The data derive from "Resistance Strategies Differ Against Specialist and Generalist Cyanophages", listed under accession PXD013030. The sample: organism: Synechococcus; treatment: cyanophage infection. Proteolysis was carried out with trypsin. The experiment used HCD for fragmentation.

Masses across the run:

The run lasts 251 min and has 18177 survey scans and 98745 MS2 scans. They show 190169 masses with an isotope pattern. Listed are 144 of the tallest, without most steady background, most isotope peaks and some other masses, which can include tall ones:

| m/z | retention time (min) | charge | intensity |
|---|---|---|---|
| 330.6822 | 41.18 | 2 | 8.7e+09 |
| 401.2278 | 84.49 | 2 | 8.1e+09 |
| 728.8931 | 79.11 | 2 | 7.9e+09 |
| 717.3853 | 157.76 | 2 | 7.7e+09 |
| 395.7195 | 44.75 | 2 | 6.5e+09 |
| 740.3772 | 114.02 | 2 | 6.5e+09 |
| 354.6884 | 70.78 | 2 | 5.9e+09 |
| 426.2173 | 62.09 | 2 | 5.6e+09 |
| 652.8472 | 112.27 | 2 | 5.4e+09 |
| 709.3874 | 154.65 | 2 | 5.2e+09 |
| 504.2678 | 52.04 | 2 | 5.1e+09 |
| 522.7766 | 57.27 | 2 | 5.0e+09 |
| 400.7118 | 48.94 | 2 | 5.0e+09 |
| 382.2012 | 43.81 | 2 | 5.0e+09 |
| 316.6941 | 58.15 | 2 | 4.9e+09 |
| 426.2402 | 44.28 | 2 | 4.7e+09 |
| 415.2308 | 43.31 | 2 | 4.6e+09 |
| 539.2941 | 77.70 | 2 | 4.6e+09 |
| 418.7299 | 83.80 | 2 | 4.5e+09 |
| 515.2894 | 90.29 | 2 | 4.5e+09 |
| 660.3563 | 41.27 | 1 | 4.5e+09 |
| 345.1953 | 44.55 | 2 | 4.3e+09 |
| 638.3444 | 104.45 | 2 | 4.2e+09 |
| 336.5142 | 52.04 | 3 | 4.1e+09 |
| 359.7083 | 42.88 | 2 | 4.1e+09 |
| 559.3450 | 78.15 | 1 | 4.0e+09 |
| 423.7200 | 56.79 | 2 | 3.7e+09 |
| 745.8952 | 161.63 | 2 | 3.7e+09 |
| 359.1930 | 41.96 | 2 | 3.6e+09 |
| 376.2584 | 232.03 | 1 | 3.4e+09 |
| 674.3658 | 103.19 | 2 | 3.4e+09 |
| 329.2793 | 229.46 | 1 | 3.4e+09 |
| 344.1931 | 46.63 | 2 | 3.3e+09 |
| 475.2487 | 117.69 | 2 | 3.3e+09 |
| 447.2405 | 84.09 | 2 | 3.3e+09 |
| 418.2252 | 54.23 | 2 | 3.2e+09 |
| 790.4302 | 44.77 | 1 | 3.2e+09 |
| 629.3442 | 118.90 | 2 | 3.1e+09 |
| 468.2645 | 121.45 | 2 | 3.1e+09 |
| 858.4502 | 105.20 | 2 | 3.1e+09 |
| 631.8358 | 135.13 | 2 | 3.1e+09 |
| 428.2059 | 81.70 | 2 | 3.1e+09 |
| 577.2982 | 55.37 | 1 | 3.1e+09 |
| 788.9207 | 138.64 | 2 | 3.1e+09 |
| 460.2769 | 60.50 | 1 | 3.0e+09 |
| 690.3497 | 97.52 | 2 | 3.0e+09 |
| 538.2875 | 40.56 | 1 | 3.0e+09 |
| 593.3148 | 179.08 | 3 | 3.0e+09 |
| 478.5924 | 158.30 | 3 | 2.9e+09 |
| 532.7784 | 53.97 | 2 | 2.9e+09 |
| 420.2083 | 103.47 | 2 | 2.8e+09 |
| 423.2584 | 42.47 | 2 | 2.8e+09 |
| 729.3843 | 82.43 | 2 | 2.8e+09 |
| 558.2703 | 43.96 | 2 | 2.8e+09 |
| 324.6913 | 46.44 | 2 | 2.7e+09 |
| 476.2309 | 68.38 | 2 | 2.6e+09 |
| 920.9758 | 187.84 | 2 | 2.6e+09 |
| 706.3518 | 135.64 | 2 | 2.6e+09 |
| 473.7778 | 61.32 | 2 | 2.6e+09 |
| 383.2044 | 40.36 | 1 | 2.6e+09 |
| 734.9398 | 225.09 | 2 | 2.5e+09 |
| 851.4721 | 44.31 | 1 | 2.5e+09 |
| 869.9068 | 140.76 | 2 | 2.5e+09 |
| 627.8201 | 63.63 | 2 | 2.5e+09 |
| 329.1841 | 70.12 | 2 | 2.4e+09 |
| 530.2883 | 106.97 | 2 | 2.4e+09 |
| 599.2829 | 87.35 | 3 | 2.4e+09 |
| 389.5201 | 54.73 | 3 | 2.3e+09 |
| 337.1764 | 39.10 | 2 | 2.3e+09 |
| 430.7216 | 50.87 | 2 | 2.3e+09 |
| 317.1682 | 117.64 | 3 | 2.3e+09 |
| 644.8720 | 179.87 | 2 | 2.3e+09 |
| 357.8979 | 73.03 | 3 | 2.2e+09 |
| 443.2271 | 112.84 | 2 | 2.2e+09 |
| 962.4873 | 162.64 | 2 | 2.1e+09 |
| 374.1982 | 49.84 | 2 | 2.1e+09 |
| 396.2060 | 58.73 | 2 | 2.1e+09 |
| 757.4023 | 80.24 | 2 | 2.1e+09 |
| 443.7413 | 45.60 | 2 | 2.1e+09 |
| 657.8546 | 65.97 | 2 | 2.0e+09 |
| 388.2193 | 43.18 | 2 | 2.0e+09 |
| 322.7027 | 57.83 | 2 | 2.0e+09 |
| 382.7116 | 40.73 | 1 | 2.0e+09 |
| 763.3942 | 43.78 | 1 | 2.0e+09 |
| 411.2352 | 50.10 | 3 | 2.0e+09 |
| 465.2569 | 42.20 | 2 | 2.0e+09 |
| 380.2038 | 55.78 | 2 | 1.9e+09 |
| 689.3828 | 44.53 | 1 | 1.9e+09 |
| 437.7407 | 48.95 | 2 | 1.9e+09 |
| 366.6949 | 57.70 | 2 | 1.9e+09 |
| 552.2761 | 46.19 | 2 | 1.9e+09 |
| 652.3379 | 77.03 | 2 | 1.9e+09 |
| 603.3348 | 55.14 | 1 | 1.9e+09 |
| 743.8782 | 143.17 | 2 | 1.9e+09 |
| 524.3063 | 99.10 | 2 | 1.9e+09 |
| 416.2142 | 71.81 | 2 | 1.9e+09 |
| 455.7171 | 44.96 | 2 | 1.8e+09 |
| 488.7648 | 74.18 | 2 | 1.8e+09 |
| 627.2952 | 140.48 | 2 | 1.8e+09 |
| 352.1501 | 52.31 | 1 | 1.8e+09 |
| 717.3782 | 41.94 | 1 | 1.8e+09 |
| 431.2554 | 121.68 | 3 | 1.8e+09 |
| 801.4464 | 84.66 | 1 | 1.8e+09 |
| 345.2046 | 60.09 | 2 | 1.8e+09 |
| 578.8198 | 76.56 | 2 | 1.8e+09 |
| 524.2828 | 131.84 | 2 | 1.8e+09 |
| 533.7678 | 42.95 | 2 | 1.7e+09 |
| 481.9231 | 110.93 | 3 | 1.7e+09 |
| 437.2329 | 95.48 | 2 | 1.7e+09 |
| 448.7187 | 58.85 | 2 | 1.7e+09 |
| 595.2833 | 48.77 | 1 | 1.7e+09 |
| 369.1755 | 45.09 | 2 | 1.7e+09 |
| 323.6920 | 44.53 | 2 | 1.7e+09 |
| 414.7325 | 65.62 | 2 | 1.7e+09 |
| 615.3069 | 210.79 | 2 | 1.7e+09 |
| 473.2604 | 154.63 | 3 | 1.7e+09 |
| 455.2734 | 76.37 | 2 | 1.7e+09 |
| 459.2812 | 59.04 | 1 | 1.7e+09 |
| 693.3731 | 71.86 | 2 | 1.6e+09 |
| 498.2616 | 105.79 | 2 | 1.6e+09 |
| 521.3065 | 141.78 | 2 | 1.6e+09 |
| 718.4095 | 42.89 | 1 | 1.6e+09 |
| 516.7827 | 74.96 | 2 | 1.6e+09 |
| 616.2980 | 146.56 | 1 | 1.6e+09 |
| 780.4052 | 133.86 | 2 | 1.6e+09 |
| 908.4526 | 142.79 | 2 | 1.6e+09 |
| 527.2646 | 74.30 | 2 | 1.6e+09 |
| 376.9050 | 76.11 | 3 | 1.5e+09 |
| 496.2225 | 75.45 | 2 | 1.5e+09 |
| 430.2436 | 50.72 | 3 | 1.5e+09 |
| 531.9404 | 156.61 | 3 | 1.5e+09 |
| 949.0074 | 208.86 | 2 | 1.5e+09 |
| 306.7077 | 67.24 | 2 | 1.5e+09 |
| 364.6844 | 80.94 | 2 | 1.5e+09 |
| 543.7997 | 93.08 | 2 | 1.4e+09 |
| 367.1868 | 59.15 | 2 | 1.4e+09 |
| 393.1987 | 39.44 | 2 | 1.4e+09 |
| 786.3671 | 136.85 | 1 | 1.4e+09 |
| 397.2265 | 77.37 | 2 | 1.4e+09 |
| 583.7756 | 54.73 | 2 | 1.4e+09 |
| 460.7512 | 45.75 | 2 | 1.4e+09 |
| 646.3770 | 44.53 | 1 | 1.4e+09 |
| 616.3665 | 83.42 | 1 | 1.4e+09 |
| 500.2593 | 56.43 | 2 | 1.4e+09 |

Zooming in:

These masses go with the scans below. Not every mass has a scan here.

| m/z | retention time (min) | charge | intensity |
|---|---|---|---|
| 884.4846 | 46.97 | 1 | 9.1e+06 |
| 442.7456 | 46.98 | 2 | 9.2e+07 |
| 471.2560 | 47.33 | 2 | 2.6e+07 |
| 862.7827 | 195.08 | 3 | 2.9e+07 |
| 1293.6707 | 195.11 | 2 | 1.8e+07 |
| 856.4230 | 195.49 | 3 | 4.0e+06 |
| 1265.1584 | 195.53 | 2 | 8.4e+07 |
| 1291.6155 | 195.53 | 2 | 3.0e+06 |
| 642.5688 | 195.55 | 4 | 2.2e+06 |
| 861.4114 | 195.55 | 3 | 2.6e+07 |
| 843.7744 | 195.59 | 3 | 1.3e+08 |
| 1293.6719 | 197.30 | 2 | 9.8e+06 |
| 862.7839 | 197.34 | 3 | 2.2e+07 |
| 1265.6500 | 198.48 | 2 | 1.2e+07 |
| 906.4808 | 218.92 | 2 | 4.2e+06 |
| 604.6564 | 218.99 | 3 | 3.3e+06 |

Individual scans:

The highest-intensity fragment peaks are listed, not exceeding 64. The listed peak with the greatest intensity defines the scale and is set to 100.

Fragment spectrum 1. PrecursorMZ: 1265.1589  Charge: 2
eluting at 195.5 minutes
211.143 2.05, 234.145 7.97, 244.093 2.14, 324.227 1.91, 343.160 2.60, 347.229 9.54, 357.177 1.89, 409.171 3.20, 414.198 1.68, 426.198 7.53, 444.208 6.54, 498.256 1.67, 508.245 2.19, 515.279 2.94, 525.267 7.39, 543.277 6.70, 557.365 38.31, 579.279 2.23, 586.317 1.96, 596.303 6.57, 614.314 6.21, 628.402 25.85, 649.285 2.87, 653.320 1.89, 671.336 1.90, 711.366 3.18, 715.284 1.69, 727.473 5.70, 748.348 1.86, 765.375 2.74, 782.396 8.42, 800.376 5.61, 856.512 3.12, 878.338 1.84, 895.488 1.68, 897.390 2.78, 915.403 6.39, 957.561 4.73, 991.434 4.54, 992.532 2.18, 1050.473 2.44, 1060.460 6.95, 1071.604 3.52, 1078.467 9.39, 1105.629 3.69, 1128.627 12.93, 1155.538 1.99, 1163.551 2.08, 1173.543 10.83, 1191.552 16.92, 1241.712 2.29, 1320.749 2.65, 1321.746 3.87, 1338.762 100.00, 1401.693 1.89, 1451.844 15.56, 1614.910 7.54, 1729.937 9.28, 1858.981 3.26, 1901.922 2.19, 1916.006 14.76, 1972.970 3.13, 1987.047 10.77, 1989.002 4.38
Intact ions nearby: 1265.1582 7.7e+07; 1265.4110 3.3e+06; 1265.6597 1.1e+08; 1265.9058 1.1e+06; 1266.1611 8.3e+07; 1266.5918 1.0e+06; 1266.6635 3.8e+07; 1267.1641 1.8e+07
First choice: SLGGEVAGEDYLPLGNTEVAPIISK
Estimated confidence: 99%
Labelled peaks:
ion	m/z
internal-LP	211.143
y2	234.145
internal-GGE	244.093
internal-LPL	324.227
internal-GGEV	343.160
y3	347.229
internal-LGGE	357.177
b5-18	426.198
b5	444.208
a6	515.279
b6-18	525.267
b6	543.277
y5	557.365
a7	586.317
b7-18	596.303
b7	614.314
y6	628.402
b8-18	653.320
b8	671.336
y7	727.473
b9	800.376
y8	856.512
b10-18	897.390
b10	915.403
y9	957.561
a11	1050.473
b11-18	1060.460
y10	1071.604
b11	1078.467
y11	1128.627
a12	1163.551
b12-18	1173.543
b12	1191.552
y12	1241.712
y13-18	1320.749
y13-17	1321.746
y13	1338.762
b14	1401.693
y14	1451.844
y15	1614.910
y16	1729.937
y17	1858.981
b19	1901.922
y18	1916.006
y19	1987.047

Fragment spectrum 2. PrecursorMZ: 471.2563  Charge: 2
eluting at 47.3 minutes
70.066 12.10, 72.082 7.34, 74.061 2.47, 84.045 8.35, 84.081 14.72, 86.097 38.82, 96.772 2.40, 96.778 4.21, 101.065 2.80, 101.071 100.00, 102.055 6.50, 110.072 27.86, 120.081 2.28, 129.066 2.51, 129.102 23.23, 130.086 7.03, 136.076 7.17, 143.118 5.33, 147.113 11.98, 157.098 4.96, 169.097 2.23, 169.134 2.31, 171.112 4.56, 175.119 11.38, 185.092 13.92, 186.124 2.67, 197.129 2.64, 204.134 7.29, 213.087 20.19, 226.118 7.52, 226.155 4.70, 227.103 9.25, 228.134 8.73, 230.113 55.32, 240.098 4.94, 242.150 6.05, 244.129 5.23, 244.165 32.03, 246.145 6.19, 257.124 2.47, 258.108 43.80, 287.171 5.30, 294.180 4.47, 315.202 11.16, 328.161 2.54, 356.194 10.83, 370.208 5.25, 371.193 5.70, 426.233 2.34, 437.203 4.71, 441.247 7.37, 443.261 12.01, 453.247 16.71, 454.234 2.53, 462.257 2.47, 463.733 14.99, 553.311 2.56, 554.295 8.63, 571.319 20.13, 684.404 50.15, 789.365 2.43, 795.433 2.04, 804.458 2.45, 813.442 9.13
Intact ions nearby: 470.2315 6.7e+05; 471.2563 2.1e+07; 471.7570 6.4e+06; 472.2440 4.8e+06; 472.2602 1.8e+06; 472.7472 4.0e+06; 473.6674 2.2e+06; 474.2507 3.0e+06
First choice: (+57.02)-AEIQQAPK
Estimated confidence: 80%
Labelled peaks:
ion	m/z
immonium P	70.066
immonium E-18	84.045
immonium K-17	84.081
immonium L/I	86.097
a1	101.071
immonium E	102.055
b1	129.066
y1-18	129.102
y1-17	130.086
y1	147.113
internal-AP	169.097
y2-18	226.155
a2	230.113
b2-18	240.098
internal-IQ	242.150
y2	244.165
internal-QQ	257.124
b2	258.108
y3	315.202
internal-QQA	328.161
internal-IQQ	370.208
b3	371.193
y4-17	426.233
internal-IQQA	441.247
y4	443.261
y5-17	554.295
y5	571.319
y6	684.404
y7-18	795.433
y7	813.442

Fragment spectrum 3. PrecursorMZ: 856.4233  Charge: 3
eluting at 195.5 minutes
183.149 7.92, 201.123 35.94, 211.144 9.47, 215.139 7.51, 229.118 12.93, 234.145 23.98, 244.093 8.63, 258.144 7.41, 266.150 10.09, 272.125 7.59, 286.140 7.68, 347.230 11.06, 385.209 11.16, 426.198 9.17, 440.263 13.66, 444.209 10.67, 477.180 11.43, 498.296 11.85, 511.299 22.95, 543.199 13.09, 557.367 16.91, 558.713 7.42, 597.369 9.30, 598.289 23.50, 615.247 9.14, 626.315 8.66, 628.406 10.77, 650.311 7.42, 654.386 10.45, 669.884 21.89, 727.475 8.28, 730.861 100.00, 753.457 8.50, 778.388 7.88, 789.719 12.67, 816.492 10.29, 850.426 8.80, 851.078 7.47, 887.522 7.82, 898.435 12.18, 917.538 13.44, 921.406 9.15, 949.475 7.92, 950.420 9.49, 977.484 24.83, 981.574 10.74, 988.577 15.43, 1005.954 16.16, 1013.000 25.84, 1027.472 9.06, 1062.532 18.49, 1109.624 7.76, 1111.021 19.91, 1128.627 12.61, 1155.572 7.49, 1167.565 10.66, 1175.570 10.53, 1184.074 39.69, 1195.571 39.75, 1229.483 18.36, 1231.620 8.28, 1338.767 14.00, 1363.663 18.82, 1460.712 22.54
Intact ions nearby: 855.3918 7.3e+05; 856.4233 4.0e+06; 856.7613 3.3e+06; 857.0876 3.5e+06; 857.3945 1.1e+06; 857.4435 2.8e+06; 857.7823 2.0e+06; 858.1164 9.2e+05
Relative to scan 1, the neutral mass is about 37.94 Da heavier. The peaks in common include that scan's b5, y2, y3, y5, y6, y7, y11 and y13.
First choice: SLGGEVAGEDYLPLGNTEVAPIISK and a calcium ion in place of two protons (+37.947 Da), position not fixed by the fragments
Estimated confidence: 90%
Labelled peaks:
ion	m/z
b2	201.123
y2	234.145
internal-GGE	244.093
b3	258.144
internal-GEV	286.140
y3	347.230
b5-18	426.198
b5	444.209
y5	557.367
y6	628.406
y13^2	669.884
y7	727.475
y23^3	789.719
parent-18^3	850.426
y18^2	977.484
y19^2	1013.000
y20^2	1062.532
y11	1128.627
y22^2	1155.572
y23-17^2	1175.570
y23^2	1184.074
y24-18^2	1231.620
y13	1338.767

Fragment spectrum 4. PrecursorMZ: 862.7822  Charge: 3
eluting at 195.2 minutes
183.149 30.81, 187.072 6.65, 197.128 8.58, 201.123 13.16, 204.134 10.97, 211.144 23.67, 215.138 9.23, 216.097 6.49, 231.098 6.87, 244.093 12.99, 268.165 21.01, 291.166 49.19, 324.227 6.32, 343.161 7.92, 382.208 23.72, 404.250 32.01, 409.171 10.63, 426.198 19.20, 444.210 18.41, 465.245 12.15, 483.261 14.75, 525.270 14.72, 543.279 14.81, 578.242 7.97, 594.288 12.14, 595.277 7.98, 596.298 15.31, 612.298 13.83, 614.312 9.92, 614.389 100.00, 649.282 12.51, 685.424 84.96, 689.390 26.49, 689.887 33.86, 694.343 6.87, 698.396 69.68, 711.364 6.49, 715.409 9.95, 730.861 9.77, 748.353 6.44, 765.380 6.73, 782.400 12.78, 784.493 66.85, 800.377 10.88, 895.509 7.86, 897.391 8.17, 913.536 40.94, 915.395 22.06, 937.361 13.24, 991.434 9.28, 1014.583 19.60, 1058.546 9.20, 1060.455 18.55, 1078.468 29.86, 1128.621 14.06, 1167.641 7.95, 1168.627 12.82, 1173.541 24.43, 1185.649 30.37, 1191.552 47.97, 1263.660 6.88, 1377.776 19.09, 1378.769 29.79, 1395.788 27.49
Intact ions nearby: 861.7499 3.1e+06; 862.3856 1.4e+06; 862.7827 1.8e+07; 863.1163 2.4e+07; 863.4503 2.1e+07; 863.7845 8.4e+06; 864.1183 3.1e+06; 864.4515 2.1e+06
First choice: none found

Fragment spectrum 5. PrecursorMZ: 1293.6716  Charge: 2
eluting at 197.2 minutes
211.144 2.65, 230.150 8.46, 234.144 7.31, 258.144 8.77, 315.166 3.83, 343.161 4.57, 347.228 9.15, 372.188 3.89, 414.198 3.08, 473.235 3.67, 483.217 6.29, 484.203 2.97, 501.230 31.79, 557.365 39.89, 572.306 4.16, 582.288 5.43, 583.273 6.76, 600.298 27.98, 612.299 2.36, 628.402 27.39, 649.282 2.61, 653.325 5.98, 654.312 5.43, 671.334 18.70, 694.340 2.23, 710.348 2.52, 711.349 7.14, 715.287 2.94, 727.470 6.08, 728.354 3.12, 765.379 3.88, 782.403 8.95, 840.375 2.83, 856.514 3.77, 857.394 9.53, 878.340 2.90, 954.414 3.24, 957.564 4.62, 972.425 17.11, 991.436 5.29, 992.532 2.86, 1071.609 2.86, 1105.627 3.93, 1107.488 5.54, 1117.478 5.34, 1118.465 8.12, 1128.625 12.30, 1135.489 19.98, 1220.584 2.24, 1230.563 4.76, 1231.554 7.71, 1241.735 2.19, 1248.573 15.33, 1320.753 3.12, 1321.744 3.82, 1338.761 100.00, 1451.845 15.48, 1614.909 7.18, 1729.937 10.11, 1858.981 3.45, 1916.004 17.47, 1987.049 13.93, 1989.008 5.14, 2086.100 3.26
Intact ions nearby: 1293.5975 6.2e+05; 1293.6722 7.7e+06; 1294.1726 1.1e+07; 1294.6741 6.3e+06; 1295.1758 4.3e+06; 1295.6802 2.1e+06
First choice: no confident match

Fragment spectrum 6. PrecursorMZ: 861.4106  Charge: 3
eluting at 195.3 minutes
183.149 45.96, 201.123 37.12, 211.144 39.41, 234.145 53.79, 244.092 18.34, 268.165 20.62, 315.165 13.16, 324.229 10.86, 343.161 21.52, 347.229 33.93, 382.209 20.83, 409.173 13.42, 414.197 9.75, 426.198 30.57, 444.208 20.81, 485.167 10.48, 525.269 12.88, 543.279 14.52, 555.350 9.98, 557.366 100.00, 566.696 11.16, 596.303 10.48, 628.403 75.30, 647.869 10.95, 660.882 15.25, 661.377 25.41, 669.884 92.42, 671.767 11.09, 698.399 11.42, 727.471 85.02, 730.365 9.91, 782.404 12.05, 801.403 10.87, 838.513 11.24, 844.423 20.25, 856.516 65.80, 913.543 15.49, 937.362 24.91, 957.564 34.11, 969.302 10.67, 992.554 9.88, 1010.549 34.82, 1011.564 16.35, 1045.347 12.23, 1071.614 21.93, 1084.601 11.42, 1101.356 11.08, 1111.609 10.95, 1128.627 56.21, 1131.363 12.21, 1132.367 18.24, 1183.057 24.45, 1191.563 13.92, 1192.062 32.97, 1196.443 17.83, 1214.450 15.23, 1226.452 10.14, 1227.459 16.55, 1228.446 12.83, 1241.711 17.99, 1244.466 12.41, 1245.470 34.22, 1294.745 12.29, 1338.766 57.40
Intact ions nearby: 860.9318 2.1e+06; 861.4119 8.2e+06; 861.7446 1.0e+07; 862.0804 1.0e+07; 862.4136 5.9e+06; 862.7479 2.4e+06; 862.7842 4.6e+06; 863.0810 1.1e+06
Compared with scan 1, the neutral mass is about 52.91 Da heavier. The peaks in common include scan 1's y6, y7, y8, y9, y10, y11, y12 and y13. Moved by the same mass: scan 1's b12 to 1244.466.
First choice: SLGGEVAGEDYLPLGNTEVAPIISK and an iron(III) ion in place of three protons (+52.911 Da), position not fixed by the fragments
Estimated confidence: 90%
Labelled peaks:
ion	m/z
internal-LP-28	183.149
b2	201.123
internal-LP	211.144
y2	234.145
internal-GGE	244.092
internal-PLG	268.165
b4	315.165
internal-LPL	324.229
internal-GGEV	343.161
y3	347.229
internal-PLGN	382.209
b5-18	426.198
b5	444.208
b6-18	525.269
b6	543.279
y5	557.366
b7-18	596.303
y6	628.403
y13-18^2	660.882
y13-17^2	661.377
y13^2	669.884
y7	727.471
y8-18	838.513
y8	856.516
y9	957.564
y10	1071.614
y11-17	1111.609
y11	1128.627
y23^2	1191.563
y23^2 iso1	1192.062
b12-18	1226.452
y12	1241.711
b12	1244.466
y13	1338.766

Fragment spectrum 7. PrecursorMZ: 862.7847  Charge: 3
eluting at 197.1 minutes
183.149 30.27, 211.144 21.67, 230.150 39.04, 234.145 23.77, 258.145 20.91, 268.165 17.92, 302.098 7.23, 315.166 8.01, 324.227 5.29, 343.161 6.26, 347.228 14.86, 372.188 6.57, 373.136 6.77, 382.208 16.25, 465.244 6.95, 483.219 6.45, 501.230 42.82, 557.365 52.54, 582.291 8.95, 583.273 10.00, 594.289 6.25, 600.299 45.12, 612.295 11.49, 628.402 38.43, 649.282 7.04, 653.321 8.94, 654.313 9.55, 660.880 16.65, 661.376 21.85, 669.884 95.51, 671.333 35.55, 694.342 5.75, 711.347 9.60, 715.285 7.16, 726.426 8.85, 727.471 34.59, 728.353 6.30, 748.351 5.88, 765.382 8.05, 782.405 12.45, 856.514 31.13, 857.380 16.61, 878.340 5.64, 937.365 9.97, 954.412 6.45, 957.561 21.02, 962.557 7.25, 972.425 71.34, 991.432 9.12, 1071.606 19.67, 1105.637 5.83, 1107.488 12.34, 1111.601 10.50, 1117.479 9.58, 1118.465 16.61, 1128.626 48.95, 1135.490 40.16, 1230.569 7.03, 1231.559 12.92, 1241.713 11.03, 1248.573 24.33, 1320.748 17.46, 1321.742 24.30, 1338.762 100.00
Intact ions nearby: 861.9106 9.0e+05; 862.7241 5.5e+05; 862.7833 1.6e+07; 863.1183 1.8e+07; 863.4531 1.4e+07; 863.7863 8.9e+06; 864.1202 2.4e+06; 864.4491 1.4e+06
Compared with scan 1, the neutral mass is about 57.03 Da heavier. Recurring here: that scan's y6, y7, y8, y9, y10, y11, y12 and y13. Moved by the same mass: that scan's b5 to 501.230, b6 to 600.299, b7 to 671.333, b8 to 728.353, b10 to 972.425.
First choice: (+57.02)-SLGGEVAGEDYLPLGNTEVAPIISK
Estimated confidence: 60%
Labelled peaks:
ion	m/z
internal-LP-28	183.149
internal-LP	211.144
a2	230.150
y2	234.145
b2	258.145
internal-PLG	268.165
internal-GED	302.098
b3	315.166
internal-LPL	324.227
internal-GGEV	343.161
y3	347.228
b4	372.188
internal-AGED	373.136
internal-PLGN	382.208
b5-18	483.219
b5	501.230
y5	557.365
b6-18	582.291
b6	600.299
internal-PLGNTE	612.295
y6	628.402
b7-18	653.321
y13-18^2	660.880
y13-17^2	661.376
y13^2	669.884
b7	671.333
y14^2	726.426
y7	727.471
b8	728.353
y8	856.514
b10-18	954.412
y9	957.561
b10	972.425
y10	1071.606
a11	1107.488
y11-17	1111.601
b11-18	1117.479
y11	1128.626
b11	1135.490
b12-18	1230.569
y12	1241.713
b12	1248.573
y13-18	1320.748
y13-17	1321.742
y13	1338.762

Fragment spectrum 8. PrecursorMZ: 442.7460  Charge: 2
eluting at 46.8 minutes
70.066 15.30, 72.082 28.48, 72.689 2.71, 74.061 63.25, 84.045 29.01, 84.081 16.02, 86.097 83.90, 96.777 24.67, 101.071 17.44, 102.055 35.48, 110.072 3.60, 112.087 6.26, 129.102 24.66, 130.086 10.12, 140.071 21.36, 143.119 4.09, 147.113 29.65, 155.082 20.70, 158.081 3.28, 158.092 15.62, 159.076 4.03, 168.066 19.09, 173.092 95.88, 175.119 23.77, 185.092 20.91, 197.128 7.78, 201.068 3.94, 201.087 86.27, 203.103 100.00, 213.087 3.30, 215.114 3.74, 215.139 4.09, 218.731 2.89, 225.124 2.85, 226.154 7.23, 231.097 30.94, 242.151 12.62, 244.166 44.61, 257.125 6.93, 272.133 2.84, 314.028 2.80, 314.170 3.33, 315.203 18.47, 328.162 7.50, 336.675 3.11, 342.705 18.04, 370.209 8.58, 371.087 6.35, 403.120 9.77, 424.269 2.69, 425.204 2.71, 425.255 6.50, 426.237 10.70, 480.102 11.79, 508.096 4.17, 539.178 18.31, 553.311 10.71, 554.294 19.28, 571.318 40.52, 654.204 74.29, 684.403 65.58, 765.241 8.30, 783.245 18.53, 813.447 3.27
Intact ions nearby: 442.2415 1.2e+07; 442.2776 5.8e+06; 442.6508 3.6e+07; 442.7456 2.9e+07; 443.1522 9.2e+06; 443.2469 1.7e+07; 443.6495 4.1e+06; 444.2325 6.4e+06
First choice: AEIQQAPK
Estimated confidence: 99%
Labelled peaks:
ion	m/z
immonium P	70.066
immonium E-18	84.045
immonium K-17	84.081
immonium L/I	86.097
immonium Q	101.071
immonium E	102.055
y1-18	129.102
y1-17	130.086
y1	147.113
a2	173.092
b2	201.087
y2-18	226.154
internal-IQ	242.151
y2	244.166
internal-QQ	257.125
b3	314.170
y3	315.203
internal-QQA	328.162
y6^2	342.705
internal-IQQ	370.209
b4-17	425.204
y4-17	426.237
y5-17	554.294
y5	571.318
y6	684.403
y7	813.447

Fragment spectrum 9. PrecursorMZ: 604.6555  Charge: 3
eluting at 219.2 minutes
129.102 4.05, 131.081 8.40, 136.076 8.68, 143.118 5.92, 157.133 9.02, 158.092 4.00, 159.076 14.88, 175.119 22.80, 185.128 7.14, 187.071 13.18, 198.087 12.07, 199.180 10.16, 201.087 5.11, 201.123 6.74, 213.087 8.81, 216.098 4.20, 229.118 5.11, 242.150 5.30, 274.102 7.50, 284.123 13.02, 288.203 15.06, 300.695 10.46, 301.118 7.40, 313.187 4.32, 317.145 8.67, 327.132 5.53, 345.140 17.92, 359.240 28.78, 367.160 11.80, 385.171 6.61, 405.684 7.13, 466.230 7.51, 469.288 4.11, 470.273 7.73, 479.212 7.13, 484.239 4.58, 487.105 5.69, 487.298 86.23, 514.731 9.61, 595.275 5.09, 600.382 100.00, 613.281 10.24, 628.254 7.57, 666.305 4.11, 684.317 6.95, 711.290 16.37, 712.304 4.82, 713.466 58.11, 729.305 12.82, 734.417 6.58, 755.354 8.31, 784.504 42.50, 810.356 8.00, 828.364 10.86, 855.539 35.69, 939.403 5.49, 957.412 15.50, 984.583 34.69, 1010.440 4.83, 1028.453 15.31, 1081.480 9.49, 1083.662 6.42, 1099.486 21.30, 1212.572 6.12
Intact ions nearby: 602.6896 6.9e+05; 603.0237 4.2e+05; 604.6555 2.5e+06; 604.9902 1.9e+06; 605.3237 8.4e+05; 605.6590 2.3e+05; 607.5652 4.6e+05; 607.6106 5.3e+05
First choice: ASGEPDATVEAALIQALR
Estimated confidence: 99%
Labelled peaks:
ion	m/z
a2	131.081
internal-AL-28	157.133
y1-17	158.092
b2	159.076
y1	175.119
internal-AL	185.128
internal-GE	187.071
b3-18	198.087
internal-EA	201.087
internal-TV	201.123
internal-PD	213.087
b3	216.098
internal-VE	229.118
internal-IQ	242.150
internal-SGE	274.102
internal-GEP	284.123
y2	288.203
y5^2	300.695
internal-IQA	313.187
a4	317.145
b4-18	327.132
b4	345.140
y3	359.240
internal-PDAT	385.171
y4-18	469.288
y4-17	470.273
internal-PDATV	484.239
y4	487.298
y5	600.382
internal-PDATVE	613.281
b7	628.254
b8-18	711.290
y6	713.466
b8	729.305
y14^2	734.417
y7	784.504
b9-18	810.356
y8	855.539
b10-18	939.403
b10	957.412
y9	984.583
b11-18	1010.440
b11	1028.453
b12-18	1081.480
b12	1099.486
b13	1212.572

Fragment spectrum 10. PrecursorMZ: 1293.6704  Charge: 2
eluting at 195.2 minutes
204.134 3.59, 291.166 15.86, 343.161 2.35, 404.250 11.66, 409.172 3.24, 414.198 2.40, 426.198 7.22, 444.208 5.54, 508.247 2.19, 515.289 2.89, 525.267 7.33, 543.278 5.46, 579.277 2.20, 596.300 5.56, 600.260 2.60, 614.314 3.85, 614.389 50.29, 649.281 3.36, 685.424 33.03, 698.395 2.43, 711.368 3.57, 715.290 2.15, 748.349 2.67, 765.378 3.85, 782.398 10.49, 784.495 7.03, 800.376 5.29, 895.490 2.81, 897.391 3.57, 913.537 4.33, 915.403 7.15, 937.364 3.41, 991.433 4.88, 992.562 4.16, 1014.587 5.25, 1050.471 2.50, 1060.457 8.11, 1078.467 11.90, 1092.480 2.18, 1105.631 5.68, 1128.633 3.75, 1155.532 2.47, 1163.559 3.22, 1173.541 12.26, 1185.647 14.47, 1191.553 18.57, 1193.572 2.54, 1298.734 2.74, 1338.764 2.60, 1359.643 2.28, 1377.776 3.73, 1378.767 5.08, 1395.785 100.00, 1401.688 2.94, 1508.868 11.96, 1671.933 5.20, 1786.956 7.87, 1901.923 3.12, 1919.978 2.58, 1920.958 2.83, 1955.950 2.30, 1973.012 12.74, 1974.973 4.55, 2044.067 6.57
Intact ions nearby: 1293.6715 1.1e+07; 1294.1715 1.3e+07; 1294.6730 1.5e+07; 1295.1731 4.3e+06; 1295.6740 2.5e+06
First choice: no confident match

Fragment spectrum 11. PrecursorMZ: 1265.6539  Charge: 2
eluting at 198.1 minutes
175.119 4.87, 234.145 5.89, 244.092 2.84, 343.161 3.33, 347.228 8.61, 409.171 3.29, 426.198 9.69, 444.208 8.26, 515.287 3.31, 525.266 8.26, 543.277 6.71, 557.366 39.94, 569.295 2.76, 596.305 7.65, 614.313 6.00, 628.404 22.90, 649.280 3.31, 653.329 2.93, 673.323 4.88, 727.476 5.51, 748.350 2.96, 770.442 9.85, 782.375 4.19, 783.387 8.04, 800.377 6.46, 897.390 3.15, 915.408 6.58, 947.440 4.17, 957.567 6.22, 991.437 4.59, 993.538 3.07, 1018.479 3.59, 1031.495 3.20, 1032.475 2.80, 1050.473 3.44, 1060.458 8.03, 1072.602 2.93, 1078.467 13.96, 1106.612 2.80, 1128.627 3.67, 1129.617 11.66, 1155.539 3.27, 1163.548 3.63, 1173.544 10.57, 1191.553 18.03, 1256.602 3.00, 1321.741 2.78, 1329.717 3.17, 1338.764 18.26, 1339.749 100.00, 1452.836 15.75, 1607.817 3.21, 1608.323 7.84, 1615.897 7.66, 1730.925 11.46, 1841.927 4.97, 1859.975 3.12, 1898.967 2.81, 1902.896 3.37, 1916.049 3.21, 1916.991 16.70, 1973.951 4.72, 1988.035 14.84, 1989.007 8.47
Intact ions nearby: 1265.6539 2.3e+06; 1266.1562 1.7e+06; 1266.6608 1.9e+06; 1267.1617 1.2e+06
Relative to scan 1, this peptide measures about 0.99 Da heavier. Shared peaks include scan 1's b11, b12, y2, y3, y5, y6, y7 and y9. Moved by the same mass: that scan's b19 to 1902.896, y10 to 1072.602, y11 to 1129.617, y13 to 1339.749, y14 to 1452.836.
First choice: SLGGEVAGEDYLPLGN(+0.98)TEVAPIISK
Estimated confidence: 98%
Labelled peaks:
ion	m/z
y2	234.145
internal-GGE	244.092
internal-GGEV	343.161
y3	347.228
b5-18	426.198
b5	444.208
a6	515.287
b6-18	525.266
b6	543.277
y5	557.366
b7-18	596.305
b7	614.313
y6	628.404
b8-18	653.329
y7	727.476
b9-18	782.375
b9	800.377
b10-18	897.390
b10	915.408
y9	957.567
a11	1050.473
b11-18	1060.458
y10	1072.602
b11	1078.467
y11	1129.617
b12-18	1173.544
b12	1191.553
y13-18	1321.741
y13	1339.749
y14	1452.836
y15	1615.897
y16	1730.925
y17-18	1841.927
y17	1859.975
y18-18	1898.967
b19	1902.896
y18	1916.991
b20	1973.951
y19	1988.035

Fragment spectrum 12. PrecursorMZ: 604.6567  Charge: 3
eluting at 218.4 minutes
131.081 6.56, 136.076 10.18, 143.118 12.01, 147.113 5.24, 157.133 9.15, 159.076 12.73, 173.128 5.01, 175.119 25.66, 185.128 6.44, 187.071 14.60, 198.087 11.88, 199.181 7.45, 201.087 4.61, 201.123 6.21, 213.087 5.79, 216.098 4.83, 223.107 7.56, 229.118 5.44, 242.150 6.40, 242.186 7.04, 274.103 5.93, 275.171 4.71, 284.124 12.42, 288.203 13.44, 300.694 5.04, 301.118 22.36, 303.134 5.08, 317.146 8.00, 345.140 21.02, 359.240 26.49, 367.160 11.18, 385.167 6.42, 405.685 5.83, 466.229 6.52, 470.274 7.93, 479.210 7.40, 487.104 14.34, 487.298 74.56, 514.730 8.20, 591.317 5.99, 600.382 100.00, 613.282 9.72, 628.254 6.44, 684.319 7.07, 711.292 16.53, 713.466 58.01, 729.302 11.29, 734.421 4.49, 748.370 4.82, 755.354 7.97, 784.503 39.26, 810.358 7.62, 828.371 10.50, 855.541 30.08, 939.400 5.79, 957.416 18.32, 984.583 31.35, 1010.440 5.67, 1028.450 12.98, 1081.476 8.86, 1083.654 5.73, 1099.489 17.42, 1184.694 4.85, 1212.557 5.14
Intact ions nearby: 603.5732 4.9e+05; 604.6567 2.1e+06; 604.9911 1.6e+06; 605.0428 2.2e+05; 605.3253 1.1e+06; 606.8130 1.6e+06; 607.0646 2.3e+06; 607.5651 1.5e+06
The same precursor as scan 9. Recurring here: that scan's y3, y4, y5, y5^2, y6, y7, y8 and y9.
First choice: ASGEPDATVEAALIQALR
Estimated confidence: 99%
Labelled peaks:
ion	m/z
a2	131.081
internal-AL-28	157.133
b2	159.076
internal-TV-28	173.128
y1	175.119
internal-AL	185.128
internal-GE	187.071
b3-18	198.087
internal-EA	201.087
internal-TV	201.123
internal-PD	213.087
b3	216.098
internal-VE	229.118
internal-IQ	242.150
internal-SGE	274.103
internal-GEP	284.124
y2	288.203
y5^2	300.694
a4	317.146
b4	345.140
y3	359.240
y4-17	470.274
y4	487.298
y5	600.382
internal-PDATVE	613.282
b7	628.254
b8-18	711.292
y6	713.466
b8	729.302
y7	784.503
b9-18	810.358
b9	828.371
y8	855.541
b10-18	939.400
b10	957.416
y9	984.583
b11-18	1010.440
b11	1028.450
b12-18	1081.476
y10	1083.654
b12	1099.489
y11	1184.694

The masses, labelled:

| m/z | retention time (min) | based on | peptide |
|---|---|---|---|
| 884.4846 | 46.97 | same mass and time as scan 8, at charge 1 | AEIQQAPK |
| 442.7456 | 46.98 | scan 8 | AEIQQAPK |
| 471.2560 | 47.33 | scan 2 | (+57.02)-AEIQQAPK (uncertain) |
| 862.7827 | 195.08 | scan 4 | unknown |
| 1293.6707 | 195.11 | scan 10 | unknown |
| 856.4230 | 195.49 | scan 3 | SLGGEVAGEDYLPLGNTEVAPIISK with a calcium ion in place of two protons (+37.947 Da) (unlocalised) |
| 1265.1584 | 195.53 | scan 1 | SLGGEVAGEDYLPLGNTEVAPIISK |
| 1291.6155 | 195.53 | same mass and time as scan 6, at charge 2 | SLGGEVAGEDYLPLGNTEVAPIISK and an iron(III) ion in place of three protons (+52.911 Da), position not fixed by the fragments |
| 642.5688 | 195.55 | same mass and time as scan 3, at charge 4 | SLGGEVAGEDYLPLGNTEVAPIISK with a calcium ion in place of two protons (+37.947 Da); the site is not settled |
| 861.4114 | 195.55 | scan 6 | SLGGEVAGEDYLPLGNTEVAPIISK + an iron(III) ion in place of three protons (+52.911 Da) (site open) |
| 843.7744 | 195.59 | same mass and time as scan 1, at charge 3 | SLGGEVAGEDYLPLGNTEVAPIISK |
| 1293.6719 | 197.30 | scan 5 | unknown |
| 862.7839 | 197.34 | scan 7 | (+57.02)-SLGGEVAGEDYLPLGNTEVAPIISK (uncertain) |
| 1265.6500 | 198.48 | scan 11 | SLGGEVAGEDYLPLGN(+0.98)TEVAPIISK |
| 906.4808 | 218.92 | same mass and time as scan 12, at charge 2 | ASGEPDATVEAALIQALR |
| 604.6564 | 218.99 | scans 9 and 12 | ASGEPDATVEAALIQALR |